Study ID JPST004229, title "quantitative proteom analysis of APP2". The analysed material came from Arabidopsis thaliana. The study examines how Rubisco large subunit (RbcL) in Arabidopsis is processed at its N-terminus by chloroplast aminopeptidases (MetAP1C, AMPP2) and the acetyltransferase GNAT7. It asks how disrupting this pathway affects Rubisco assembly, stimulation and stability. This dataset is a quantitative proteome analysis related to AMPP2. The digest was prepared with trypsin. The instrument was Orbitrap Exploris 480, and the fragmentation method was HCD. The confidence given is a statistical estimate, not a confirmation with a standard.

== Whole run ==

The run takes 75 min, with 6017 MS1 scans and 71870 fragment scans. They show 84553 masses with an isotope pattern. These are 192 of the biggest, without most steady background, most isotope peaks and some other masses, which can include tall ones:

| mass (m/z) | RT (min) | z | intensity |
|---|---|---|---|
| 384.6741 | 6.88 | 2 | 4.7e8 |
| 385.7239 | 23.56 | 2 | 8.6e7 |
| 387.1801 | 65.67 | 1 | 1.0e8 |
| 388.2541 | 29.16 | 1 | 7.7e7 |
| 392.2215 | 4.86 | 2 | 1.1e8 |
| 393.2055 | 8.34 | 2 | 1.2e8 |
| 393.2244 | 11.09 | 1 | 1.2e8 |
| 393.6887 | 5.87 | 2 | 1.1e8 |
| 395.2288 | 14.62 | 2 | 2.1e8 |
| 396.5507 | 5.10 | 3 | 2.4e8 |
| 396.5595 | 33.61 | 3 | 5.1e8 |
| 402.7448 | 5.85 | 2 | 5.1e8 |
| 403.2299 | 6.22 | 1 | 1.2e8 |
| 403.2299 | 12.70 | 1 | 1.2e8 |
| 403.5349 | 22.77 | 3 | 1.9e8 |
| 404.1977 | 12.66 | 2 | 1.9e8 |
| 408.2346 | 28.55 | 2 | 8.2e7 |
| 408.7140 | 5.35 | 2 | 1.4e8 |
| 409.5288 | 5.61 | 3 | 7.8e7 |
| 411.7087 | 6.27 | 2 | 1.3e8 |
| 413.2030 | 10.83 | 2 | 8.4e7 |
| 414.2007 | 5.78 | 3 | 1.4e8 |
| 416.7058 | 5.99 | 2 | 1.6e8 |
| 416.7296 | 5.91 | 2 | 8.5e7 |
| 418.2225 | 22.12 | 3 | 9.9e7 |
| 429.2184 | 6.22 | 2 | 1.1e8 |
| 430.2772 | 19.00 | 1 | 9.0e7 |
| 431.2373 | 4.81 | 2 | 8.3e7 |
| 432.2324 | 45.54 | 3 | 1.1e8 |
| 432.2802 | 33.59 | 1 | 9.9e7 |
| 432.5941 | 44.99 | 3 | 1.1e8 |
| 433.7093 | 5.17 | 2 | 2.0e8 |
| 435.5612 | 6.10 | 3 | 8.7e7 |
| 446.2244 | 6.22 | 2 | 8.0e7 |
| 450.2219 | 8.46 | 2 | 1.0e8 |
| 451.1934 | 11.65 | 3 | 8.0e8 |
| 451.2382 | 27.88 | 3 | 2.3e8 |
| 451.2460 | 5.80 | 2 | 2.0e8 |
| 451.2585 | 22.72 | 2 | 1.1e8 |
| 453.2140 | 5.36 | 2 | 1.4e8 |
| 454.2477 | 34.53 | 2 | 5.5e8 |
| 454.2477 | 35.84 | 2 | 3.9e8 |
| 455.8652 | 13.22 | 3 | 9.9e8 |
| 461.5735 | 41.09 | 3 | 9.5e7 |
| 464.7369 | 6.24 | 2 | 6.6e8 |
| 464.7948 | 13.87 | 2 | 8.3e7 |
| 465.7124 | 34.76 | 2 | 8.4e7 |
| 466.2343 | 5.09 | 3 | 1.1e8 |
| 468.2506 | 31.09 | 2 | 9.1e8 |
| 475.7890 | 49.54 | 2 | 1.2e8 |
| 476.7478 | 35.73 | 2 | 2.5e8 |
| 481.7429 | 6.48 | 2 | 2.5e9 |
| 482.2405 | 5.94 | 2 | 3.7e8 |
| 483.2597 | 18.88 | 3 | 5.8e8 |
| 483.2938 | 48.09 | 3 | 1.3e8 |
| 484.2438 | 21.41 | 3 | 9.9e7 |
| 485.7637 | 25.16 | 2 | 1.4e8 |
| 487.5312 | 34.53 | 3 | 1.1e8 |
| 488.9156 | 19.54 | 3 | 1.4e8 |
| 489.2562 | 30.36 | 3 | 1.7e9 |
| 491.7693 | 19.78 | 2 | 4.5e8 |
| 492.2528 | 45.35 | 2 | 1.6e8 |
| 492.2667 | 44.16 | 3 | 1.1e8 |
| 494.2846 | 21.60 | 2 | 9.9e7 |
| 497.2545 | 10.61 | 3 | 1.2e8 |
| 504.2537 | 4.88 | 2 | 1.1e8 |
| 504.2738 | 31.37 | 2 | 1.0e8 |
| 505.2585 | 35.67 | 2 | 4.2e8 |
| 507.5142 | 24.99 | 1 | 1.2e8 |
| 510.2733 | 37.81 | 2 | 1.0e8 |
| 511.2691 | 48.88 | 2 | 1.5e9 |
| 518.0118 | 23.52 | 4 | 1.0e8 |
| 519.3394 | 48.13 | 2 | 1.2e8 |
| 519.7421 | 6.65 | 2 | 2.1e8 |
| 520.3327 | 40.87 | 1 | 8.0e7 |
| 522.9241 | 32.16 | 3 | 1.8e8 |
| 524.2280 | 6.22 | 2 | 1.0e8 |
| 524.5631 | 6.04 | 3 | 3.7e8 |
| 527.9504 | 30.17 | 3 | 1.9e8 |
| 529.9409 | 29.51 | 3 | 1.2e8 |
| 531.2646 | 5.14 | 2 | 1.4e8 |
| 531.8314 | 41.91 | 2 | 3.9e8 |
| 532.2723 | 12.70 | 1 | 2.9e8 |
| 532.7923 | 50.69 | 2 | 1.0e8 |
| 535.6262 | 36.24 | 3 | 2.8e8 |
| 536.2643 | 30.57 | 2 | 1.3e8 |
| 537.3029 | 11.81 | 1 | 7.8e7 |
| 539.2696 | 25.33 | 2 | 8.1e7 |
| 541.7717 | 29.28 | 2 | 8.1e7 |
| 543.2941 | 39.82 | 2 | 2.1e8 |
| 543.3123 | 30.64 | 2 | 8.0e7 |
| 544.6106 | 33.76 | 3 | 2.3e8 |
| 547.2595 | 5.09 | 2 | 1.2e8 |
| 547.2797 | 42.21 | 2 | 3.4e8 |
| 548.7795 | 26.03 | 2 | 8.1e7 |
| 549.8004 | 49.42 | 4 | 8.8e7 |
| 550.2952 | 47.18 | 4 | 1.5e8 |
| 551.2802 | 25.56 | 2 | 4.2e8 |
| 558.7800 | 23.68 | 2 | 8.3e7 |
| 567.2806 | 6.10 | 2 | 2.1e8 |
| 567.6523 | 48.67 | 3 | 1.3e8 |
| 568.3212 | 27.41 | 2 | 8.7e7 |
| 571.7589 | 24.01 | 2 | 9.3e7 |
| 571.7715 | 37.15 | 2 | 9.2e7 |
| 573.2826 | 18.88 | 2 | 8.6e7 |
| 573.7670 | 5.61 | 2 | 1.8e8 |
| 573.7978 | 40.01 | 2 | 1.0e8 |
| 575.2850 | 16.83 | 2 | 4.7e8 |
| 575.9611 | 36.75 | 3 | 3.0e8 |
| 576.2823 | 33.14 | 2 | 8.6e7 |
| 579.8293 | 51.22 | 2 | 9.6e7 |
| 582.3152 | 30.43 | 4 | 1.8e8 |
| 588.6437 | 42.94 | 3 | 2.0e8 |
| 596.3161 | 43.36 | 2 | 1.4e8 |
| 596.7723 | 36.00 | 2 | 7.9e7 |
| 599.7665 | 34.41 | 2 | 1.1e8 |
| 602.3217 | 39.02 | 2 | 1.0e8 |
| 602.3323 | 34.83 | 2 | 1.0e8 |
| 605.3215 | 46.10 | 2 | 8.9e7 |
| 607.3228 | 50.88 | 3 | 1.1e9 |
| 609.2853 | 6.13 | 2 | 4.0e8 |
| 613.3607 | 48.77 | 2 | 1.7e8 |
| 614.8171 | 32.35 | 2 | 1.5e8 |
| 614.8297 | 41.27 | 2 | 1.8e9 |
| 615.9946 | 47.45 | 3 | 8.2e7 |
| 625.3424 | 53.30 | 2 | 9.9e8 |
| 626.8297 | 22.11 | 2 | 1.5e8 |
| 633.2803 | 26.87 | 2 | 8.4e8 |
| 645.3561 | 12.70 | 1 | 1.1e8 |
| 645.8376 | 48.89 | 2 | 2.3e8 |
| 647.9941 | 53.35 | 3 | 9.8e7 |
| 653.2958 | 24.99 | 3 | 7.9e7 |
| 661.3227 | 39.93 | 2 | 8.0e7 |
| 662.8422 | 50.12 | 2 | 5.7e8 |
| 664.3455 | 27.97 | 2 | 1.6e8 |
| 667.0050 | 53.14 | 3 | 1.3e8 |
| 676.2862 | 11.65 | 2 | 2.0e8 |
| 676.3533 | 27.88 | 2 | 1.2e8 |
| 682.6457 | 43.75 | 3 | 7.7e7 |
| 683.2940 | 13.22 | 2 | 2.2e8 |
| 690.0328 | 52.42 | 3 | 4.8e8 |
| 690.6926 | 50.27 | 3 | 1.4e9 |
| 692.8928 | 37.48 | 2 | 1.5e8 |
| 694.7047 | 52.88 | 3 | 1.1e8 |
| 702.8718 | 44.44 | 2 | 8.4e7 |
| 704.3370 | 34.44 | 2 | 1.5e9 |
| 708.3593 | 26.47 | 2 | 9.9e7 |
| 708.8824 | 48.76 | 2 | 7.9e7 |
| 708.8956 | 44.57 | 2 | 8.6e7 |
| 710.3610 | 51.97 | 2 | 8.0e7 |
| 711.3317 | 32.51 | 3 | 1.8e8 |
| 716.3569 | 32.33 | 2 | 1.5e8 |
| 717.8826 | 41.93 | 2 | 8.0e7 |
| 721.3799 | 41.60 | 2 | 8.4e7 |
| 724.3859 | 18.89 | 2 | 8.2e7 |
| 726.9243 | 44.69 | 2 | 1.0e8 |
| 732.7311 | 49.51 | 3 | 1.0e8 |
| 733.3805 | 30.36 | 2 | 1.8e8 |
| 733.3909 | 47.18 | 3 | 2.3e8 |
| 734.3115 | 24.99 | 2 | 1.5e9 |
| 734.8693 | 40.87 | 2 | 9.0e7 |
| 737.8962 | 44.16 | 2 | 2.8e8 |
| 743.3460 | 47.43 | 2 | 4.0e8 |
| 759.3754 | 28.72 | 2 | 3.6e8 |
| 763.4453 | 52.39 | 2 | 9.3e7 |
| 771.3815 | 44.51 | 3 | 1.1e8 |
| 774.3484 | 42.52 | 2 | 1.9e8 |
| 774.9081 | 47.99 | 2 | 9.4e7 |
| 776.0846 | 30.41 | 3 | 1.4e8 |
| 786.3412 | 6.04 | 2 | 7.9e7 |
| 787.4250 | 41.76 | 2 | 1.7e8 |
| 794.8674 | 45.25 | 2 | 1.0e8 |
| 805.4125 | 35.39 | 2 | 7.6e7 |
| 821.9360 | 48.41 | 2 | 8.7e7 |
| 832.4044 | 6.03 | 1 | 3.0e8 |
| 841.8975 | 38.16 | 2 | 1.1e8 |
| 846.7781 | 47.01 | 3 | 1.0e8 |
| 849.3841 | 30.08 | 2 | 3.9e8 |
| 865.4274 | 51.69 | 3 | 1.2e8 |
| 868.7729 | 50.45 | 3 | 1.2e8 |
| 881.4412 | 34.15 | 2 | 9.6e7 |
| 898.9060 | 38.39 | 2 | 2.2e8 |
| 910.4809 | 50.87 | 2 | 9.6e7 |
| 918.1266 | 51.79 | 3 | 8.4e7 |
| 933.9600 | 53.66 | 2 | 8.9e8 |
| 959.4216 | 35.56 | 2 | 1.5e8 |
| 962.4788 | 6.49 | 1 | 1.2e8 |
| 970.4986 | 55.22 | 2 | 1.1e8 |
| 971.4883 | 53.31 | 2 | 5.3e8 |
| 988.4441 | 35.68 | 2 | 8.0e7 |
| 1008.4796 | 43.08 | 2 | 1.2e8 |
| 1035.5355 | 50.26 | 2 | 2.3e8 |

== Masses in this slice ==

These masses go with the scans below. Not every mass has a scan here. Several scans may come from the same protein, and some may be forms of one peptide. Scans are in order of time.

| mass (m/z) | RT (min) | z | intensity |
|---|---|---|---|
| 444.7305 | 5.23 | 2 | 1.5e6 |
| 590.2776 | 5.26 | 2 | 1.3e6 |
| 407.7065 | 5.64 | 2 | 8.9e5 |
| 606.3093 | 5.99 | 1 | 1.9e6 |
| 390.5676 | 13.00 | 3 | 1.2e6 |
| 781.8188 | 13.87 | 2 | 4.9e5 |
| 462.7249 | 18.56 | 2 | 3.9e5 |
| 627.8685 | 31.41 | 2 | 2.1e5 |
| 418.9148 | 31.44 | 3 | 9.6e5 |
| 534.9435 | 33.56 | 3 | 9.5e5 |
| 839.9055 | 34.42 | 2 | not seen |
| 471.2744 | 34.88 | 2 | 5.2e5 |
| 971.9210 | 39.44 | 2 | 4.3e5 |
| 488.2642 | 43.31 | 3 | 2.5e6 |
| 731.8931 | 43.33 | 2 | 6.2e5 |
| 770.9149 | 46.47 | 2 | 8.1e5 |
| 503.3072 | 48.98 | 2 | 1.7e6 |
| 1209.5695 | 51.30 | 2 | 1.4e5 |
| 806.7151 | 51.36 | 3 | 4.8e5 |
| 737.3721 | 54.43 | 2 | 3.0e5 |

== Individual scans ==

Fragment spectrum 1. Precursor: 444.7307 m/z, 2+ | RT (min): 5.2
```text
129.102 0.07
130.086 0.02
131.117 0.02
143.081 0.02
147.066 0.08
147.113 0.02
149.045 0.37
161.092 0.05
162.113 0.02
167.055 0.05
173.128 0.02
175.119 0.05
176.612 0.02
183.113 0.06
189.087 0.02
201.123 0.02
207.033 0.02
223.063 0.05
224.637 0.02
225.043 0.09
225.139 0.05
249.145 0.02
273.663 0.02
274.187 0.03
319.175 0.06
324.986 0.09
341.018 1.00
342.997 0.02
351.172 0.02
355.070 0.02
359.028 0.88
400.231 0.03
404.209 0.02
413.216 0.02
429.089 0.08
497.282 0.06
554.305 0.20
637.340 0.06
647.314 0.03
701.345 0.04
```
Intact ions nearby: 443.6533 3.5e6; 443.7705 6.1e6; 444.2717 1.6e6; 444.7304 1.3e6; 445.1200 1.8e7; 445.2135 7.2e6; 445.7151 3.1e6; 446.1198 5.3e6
Annotation:
175.12 y1
274.19 y2
413.22 b4
647.31 y6
Peptide call: LQNGSDVR
Assignment confidence: 90%
Close rivals: none close
Protein: phosphoglucomutase (alpha-D-glucose-1,6-bisphosphate-dependent) (AT9943_LOCUS5174, A0A7G2E3S3)

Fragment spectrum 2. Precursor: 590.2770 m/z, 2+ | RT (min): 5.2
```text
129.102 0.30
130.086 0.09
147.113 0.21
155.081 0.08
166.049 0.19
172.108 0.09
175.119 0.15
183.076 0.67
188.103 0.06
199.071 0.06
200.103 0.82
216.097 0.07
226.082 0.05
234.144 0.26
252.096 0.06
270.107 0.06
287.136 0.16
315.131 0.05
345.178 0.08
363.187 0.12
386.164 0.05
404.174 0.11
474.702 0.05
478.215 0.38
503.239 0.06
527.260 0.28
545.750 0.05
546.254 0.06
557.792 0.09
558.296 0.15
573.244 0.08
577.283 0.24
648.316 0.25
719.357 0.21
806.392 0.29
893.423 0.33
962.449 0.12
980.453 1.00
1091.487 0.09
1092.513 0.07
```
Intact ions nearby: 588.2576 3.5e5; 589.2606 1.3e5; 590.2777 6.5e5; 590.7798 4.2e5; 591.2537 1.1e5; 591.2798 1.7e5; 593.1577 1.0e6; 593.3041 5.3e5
Annotation:
129.10 y1-H2O
130.09 y1-NH3
147.11 y1
172.11 a2
183.08 b2-NH3
188.10 internal QS-CO
200.10 b2
216.10 internal QS
234.14 y2
270.11 b3-NH3
287.14 b3
345.18 y3-H2O
363.19 y3
478.22 y4
545.75 y11-H2O++
546.25 y11-H2O++ isotope
577.28 y5
648.32 y6
719.36 y7
806.39 y8
893.42 y9
962.45 y10-H2O
980.45 y10
1091.49 y11-NH3
Peptide call: AQSSSAAVDESK
Assignment confidence: 99%
Close rivals: none close
Protein: Histidinol-phosphate aminotransferase 1, chloroplastic (HISN6A, B9DHD3)

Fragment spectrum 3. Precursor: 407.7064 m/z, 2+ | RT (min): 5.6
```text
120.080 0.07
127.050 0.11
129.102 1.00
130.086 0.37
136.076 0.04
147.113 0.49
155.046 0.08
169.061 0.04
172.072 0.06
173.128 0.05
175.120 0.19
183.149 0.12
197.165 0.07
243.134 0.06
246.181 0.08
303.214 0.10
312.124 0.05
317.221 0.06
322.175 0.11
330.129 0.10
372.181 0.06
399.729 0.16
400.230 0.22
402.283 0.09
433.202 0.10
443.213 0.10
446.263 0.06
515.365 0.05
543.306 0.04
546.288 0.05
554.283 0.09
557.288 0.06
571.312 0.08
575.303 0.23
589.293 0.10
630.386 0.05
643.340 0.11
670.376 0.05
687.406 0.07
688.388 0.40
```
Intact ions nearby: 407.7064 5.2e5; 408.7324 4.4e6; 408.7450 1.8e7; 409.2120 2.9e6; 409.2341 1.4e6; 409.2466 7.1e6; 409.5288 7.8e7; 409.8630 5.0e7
Annotation:
129.10 y1-H2O
130.09 y1-NH3
147.11 y1
155.05 b2-NH3
172.07 b2
322.18 y6++
433.20 y4
546.29 y5
643.34 y6
Peptide call: GNPINGDK
Assignment confidence: 98%
Close rivals: none close
Protein: phosphoglucomutase (alpha-D-glucose-1,6-bisphosphate-dependent) (AT9943_LOCUS5174, A0A7G2E3S3)

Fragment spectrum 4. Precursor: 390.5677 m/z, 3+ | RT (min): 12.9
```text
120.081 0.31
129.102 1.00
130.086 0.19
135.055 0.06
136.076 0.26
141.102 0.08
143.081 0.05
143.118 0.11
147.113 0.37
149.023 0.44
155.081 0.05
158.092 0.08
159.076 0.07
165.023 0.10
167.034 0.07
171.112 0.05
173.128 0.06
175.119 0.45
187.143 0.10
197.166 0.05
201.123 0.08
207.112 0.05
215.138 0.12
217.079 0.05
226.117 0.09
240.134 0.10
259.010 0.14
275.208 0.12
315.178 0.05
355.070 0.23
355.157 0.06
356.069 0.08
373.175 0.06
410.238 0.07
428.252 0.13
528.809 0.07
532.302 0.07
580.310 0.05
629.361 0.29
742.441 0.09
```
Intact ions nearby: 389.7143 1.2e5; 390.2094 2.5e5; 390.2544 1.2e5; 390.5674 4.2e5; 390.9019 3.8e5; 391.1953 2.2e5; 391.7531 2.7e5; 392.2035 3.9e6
Annotation:
129.10 y1-H2O
130.09 y1-NH3
143.12 a2
147.11 y1
171.11 b2
240.13 internal PAA
275.21 y2
410.24 b4-H2O
428.25 b4
528.81 y10++
532.30 y5
629.36 y6
742.44 y7
Peptide call: IGEKLPAADKK
Assignment confidence: 99%
Close rivals: none close
Protein: Heat shock 70 kDa protein 1 (HSP70-1, P22953) (or a close relative)

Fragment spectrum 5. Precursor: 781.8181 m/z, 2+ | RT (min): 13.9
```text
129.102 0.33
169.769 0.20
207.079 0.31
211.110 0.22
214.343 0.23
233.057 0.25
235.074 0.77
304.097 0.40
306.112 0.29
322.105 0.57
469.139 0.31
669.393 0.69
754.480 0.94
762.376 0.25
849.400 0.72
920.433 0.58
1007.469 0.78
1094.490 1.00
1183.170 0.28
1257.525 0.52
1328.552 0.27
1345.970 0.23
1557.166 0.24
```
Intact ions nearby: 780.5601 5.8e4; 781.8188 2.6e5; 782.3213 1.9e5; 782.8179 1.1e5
Annotation:
129.10 y1-H2O
207.08 a2
235.07 b2
304.10 internal SAM[Dioxidation]-H2O
306.11 b3
322.11 internal SAM[Dioxidation]
469.14 b4
762.38 y7
849.40 y8
920.43 y9
1007.47 y10
1094.49 y11
1257.53 y12
1328.55 y13
Peptide call: M[Oxidation]SAM[Dioxidation]SSASDNASDLK
Assignment confidence: 90%
Close rivals: none close
Protein: ATP synthase gamma chain 1, chloroplastic (ATPC1, Q01908)

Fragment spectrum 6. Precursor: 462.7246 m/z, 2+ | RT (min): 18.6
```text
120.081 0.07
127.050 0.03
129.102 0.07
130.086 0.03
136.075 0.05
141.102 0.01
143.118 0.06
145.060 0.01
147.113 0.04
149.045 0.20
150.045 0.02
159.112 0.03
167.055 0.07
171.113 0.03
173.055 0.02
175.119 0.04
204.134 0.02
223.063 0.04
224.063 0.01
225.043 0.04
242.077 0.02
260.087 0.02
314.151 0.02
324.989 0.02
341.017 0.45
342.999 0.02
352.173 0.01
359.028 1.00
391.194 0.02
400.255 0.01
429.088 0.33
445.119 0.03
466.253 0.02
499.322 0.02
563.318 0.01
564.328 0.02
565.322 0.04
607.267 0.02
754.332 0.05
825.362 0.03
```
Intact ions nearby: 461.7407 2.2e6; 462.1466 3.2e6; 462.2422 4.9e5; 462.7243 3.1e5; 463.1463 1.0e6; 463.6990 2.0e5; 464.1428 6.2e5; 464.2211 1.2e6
Annotation:
120.08 immonium F
143.12 a2
171.11 b2
175.12 y1
391.19 y3
607.27 y5
754.33 y6
Peptide call: VAFTDSER
Assignment confidence: 75%
Close rivals: something unlisted (prob. 25%)
Protein: Heat shock 70 kDa protein 1 (HSP70-1, P22953) (or a close relative), if the peptide is right

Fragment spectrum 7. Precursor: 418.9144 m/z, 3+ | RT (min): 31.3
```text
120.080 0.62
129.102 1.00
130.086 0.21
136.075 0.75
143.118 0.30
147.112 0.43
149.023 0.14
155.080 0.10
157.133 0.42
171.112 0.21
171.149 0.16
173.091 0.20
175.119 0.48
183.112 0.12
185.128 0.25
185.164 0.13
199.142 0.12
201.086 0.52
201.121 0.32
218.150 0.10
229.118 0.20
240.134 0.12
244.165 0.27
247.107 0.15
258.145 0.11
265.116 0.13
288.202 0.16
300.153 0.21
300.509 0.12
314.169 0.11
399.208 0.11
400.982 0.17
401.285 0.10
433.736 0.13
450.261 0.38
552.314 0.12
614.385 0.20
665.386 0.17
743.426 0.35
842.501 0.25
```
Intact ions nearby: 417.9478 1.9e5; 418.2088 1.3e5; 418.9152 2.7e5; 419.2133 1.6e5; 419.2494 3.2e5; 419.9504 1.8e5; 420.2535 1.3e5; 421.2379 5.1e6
Annotation:
129.10 y1-H2O
130.09 y1-NH3
147.11 y1
157.13 a2
185.13 b2
244.17 y2
300.15 internal AEV
314.17 b3
614.39 y5
743.43 y6
842.50 y7
Peptide call: IAEVVELEKPK
Assignment confidence: 99%
Close rivals: none close
Protein: Histidinol-phosphate aminotransferase 1, chloroplastic (HISN6A, B9DHD3)

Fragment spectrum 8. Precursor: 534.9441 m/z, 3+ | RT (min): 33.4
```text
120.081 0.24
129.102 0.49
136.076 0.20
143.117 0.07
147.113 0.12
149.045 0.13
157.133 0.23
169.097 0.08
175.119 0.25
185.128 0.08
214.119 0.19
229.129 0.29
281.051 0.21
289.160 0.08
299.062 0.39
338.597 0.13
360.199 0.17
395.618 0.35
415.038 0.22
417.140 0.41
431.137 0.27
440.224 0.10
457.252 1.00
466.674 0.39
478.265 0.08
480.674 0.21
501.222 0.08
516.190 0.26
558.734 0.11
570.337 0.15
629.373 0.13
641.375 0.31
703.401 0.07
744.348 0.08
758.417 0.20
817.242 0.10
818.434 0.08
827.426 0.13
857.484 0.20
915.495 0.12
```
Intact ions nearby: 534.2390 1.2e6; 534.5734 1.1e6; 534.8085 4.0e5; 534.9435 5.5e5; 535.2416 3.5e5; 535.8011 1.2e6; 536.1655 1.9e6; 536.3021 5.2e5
Annotation:
175.12 y1
629.37 y5-NH3
703.40 y6
818.43 y7
915.50 y8
Peptide call: M[Oxidation]GLQELPDGTEIKR
Assignment confidence: 90%
Close rivals: none close
Protein: phosphoglucomutase (alpha-D-glucose-1,6-bisphosphate-dependent) (AT9943_LOCUS5174, A0A7G2E3S3)

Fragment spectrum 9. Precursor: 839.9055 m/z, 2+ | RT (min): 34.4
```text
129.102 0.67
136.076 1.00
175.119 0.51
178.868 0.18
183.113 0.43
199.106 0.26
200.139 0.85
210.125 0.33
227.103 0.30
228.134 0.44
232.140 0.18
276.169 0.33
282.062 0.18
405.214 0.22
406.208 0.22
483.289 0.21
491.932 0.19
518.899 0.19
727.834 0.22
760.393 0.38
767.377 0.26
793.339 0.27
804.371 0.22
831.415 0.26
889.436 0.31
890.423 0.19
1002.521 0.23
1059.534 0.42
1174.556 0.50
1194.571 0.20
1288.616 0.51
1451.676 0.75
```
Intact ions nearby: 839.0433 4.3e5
Annotation:
136.08 immonium Y
175.12 y1
200.14 a2
210.13 b2-H2O
228.13 b2
276.17 y2
405.21 y3
760.39 y6
889.44 y7
1002.52 y8
1059.53 y9
1174.56 y10
1288.62 y11
1451.68 y12
Peptide call: QVYNDGLENQIETR
Assignment confidence: 99%
Close rivals: none close
Protein: Protein ABA DEFICIENT 4, chloroplastic (ABA4, Q8LFP9)

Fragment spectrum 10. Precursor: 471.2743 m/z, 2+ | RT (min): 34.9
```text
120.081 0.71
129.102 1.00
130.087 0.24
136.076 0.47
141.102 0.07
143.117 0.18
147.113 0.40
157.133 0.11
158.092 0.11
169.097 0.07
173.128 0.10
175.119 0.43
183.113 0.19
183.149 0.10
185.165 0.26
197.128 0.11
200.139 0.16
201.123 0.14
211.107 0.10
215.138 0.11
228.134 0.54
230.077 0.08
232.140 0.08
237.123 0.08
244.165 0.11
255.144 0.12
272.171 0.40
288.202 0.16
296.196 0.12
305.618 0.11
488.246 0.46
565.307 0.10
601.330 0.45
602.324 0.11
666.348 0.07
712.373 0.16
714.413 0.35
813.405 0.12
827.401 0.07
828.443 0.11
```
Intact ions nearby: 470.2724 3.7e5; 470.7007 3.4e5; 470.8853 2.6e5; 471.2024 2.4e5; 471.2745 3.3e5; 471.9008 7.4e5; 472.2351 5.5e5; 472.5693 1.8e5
Annotation:
158.09 y1-NH3
175.12 y1
200.14 a2
211.11 b2-NH3
228.13 b2
255.14 y2-NH3
272.17 y2
488.25 y4
601.33 y5
714.41 y6
Peptide call: LNILSEPR
Assignment confidence: 99%
Close rivals: none close
Protein: phosphoglucomutase (alpha-D-glucose-1,6-bisphosphate-dependent) (AT9943_LOCUS5174, A0A7G2E3S3)

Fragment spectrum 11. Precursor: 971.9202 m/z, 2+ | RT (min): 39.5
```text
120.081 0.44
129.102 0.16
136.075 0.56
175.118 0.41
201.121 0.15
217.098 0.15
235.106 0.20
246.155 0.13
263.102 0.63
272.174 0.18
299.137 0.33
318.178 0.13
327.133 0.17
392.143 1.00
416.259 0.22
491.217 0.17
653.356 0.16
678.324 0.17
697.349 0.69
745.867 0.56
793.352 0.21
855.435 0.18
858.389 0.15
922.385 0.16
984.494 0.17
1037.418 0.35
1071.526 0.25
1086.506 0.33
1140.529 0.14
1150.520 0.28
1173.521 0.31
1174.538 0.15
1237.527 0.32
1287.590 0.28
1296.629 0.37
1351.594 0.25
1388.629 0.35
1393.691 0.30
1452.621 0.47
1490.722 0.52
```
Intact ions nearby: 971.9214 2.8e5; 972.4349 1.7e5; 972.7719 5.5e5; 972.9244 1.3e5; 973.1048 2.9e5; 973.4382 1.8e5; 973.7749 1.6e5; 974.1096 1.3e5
Annotation:
120.08 immonium F
175.12 y1
201.12 internal VT
235.11 a2
263.10 b2
392.14 b3
416.26 y3
491.22 b4
678.32 y5
793.35 b7
858.39 y7-CH4SO
922.39 y7
1037.42 y8
1086.51 y9-CH4SO
1150.52 y9
1237.53 y10
1351.59 y11
1388.63 y12-CH4SO
1452.62 y12
Peptide call: FDEVTNSLDEDM[Oxidation]DQIR
Assignment confidence: 99%
Close rivals: none close
Protein: phosphoglucomutase (alpha-D-glucose-1,6-bisphosphate-dependent) (AT9943_LOCUS5174, A0A7G2E3S3)
Looks chimeric with: YYQAGSSEM[Oxidation]FGSTPPPQSETTPFHPR (3+), giving b2 327.13, y8 984.49, y9 1071.53, y11 1296.63, y12 1393.69

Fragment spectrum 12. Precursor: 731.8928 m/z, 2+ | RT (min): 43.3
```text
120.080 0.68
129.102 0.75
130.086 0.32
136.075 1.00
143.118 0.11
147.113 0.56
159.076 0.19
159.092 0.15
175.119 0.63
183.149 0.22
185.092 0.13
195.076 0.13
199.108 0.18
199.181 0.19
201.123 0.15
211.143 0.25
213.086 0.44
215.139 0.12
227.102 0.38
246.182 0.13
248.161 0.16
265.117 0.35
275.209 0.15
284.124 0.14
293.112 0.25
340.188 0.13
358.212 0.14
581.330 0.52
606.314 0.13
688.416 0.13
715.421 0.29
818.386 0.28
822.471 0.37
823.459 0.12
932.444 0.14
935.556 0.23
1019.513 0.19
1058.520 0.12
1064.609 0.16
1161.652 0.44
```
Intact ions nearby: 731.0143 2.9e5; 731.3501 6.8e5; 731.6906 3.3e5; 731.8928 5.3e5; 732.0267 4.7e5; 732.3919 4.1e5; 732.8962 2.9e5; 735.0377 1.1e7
Annotation:
120.08 immonium F
129.10 y1-H2O
130.09 y1-NH3
147.11 y1
213.09 b2-H2O
275.21 y2
284.12 b3-H2O
340.19 internal PEI
581.33 y10++
822.47 y7
935.56 y8
1064.61 y9
1161.65 y10
Peptide call: ETAPEIFESAIKK
Assignment confidence: 99%
Close rivals: none close
Protein: Protein disulfide isomerase-like 1-4 (PDIL1-4, Q9FF55)

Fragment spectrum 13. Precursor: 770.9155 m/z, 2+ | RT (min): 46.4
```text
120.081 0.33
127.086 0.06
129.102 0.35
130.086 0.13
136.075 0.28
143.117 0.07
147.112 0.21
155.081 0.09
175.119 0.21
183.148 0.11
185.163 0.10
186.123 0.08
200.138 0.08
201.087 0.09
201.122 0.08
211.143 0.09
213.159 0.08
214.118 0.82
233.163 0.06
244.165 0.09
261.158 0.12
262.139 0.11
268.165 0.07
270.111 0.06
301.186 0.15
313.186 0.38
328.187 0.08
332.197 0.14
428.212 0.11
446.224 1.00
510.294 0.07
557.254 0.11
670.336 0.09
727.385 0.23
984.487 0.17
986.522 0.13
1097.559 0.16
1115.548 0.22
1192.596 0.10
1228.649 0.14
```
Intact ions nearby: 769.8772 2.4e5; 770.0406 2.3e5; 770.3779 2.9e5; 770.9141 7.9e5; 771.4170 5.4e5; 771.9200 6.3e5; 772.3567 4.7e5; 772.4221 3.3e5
Annotation:
129.10 y1-H2O
130.09 y1-NH3
147.11 y1
183.15 internal IP-CO
185.16 internal VI-CO
186.12 a2
201.09 internal EA
211.14 internal IP
213.16 internal VI
214.12 b2
262.14 y2
313.19 b3
428.21 y4-H2O
446.22 y4
986.52 y9
1097.56 y10-H2O
1115.55 y10
1228.65 y11
Peptide call: VNVIEAQDLIPSDK
Assignment confidence: 99%
Close rivals: none close
Protein: FT-interacting protein 4 (FTIP4, Q9C8H3)

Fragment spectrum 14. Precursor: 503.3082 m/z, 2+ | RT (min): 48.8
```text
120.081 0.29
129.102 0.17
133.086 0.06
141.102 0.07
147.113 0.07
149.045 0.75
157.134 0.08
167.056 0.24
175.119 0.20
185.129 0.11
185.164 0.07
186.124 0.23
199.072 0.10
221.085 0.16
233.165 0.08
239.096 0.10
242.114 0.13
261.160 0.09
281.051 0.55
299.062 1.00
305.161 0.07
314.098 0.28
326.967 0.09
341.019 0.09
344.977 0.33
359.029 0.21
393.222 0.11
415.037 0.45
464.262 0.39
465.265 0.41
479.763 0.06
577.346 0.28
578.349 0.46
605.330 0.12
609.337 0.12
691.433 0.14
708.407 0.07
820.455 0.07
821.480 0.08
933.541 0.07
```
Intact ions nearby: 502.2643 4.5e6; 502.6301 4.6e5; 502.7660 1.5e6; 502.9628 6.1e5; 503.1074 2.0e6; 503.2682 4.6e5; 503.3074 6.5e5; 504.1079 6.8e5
Annotation:
120.08 immonium F
157.13 a2
175.12 y1
185.13 b2
609.34 y5
708.41 y6
821.48 y7
Peptide call: LALVSVFTR
Assignment confidence: 90%
Close rivals: none close
Protein: Protein disulfide isomerase-like 1-4 (PDIL1-4, Q9FF55)

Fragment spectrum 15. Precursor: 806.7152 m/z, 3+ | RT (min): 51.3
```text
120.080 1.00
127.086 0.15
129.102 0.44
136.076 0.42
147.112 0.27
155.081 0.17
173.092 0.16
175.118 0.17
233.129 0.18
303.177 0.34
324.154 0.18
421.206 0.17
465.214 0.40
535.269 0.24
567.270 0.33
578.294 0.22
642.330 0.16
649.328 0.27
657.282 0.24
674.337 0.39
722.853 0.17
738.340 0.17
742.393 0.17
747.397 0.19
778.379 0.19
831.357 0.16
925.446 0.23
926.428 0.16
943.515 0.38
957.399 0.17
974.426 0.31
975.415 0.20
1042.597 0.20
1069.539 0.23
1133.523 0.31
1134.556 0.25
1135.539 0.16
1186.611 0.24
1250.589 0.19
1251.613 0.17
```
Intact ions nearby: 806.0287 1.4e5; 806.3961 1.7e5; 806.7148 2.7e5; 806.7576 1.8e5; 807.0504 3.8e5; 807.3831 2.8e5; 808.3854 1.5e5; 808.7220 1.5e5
Annotation:
120.08 immonium F
127.09 internal GP-CO
129.10 y1-H2O
136.08 immonium Y
147.11 y1
155.08 internal GP
324.15 internal PPE
421.21 internal PPPE
465.21 y4
578.29 y5
642.33 y12-CH4SO++
649.33 y6
657.28 b6
674.34 y12++
722.85 y13++
778.38 y7
925.45 y8
957.40 b9-NH3
974.43 b9
1135.54 y10-H2O
1186.61 y11-CH4SO
1250.59 y11
Peptide call: LDANENPYGPPPEVFEALGNM[Oxidation]K
Assignment confidence: 90%
Close rivals: none close
Protein: Histidinol-phosphate aminotransferase 1, chloroplastic (HISN6A, B9DHD3)

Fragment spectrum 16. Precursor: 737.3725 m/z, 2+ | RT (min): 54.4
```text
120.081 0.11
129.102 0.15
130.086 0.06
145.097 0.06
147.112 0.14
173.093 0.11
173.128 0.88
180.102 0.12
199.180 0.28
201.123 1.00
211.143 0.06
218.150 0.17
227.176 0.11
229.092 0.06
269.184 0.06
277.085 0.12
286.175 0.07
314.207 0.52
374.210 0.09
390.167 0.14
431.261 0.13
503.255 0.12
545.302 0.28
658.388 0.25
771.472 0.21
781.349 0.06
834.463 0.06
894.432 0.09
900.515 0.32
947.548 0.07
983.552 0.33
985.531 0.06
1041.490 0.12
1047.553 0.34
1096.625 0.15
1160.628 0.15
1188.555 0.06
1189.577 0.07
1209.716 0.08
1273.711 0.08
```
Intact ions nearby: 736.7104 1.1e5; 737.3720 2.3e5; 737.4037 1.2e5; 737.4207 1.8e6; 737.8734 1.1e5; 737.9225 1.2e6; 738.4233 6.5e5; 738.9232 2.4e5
Annotation:
120.08 immonium F
145.10 a2
173.09 b2
286.18 b3
781.35 y6
894.43 y7
1041.49 y8
1188.56 y9
Peptide call: TALFFLNSFEER
Assignment confidence: 90%
Close rivals: none close
Protein: Protein ACTIVITY OF BC1 COMPLEX KINASE 8, chloroplastic (ABC1K8, Q93Y08)
Looks chimeric with: TVLIM[Oxidation]ELINNVAK (2+), giving y1 147.11, b2 201.12, y2 218.15, b3 314.21, y4 431.26, y5 545.30, y6 658.39, y7 771.47, y8 900.52, y9 1047.55, y10 1160.63, y11 1273.71

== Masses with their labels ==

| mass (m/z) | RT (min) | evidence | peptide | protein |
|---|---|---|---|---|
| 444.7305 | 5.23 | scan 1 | LQNGSDVR | phosphoglucomutase (alpha-D-glucose-1,6-bisphosphate-dependent) (A0A7G2E3S3) |
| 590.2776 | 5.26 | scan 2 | AQSSSAAVDESK | HISN6A |
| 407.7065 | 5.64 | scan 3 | GNPINGDK | phosphoglucomutase (alpha-D-glucose-1,6-bisphosphate-dependent) (A0A7G2E3S3) |
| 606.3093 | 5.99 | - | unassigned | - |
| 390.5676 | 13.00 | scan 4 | IGEKLPAADKK | HSP70-1 (or a close relative) |
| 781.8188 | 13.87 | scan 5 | M[Oxidation]SAM[Dioxidation]SSASDNASDLK | ATPC1 |
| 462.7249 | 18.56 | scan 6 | VAFTDSER (uncertain) | HSP70-1 (or a close relative), if the peptide is right |
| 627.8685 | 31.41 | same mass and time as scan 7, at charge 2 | IAEVVELEKPK | HISN6A |
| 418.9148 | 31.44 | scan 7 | IAEVVELEKPK | HISN6A |
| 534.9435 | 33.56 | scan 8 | M[Oxidation]GLQELPDGTEIKR | phosphoglucomutase (alpha-D-glucose-1,6-bisphosphate-dependent) (A0A7G2E3S3) |
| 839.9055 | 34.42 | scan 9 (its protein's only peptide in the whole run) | QVYNDGLENQIETR | ABA4 (rests on one peptide) |
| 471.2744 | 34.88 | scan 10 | LNILSEPR | phosphoglucomutase (alpha-D-glucose-1,6-bisphosphate-dependent) (A0A7G2E3S3) |
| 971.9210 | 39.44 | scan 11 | FDEVTNSLDEDM[Oxidation]DQIR | phosphoglucomutase (alpha-D-glucose-1,6-bisphosphate-dependent) (A0A7G2E3S3) |
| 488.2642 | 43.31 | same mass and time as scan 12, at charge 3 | ETAPEIFESAIKK | PDIL1-4 |
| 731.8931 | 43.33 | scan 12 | ETAPEIFESAIKK | PDIL1-4 |
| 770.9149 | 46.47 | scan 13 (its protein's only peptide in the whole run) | VNVIEAQDLIPSDK | FTIP4 (rests on one peptide) |
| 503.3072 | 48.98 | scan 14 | LALVSVFTR | PDIL1-4 |
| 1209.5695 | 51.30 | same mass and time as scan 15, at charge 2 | LDANENPYGPPPEVFEALGNM[Oxidation]K | HISN6A |
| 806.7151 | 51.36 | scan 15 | LDANENPYGPPPEVFEALGNM[Oxidation]K | HISN6A |
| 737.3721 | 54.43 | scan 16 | TALFFLNSFEER | ABC1K8 |

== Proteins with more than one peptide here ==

- Scans 1, 3, 8, 10 and 11: 5 peptides of phosphoglucomutase (alpha-D-glucose-1,6-bisphosphate-dependent) (AT9943_LOCUS5174, A0A7G2E3S3). These scans cover residues 99-112, 224-239, 241-248, 516-523 and 648-655 of its 783 residues.
- Scans 2, 7 and 15: 3 peptides of Histidinol-phosphate aminotransferase 1, chloroplastic (HISN6A, B9DHD3). These scans cover residues 41-52, 94-115 and 204-214 of its 417 residues.
- Scans 12 and 14: 2 peptides of Protein disulfide isomerase-like 1-4 (PDIL1-4, Q9FF55). These scans cover residues 312-333 of its 597 residues.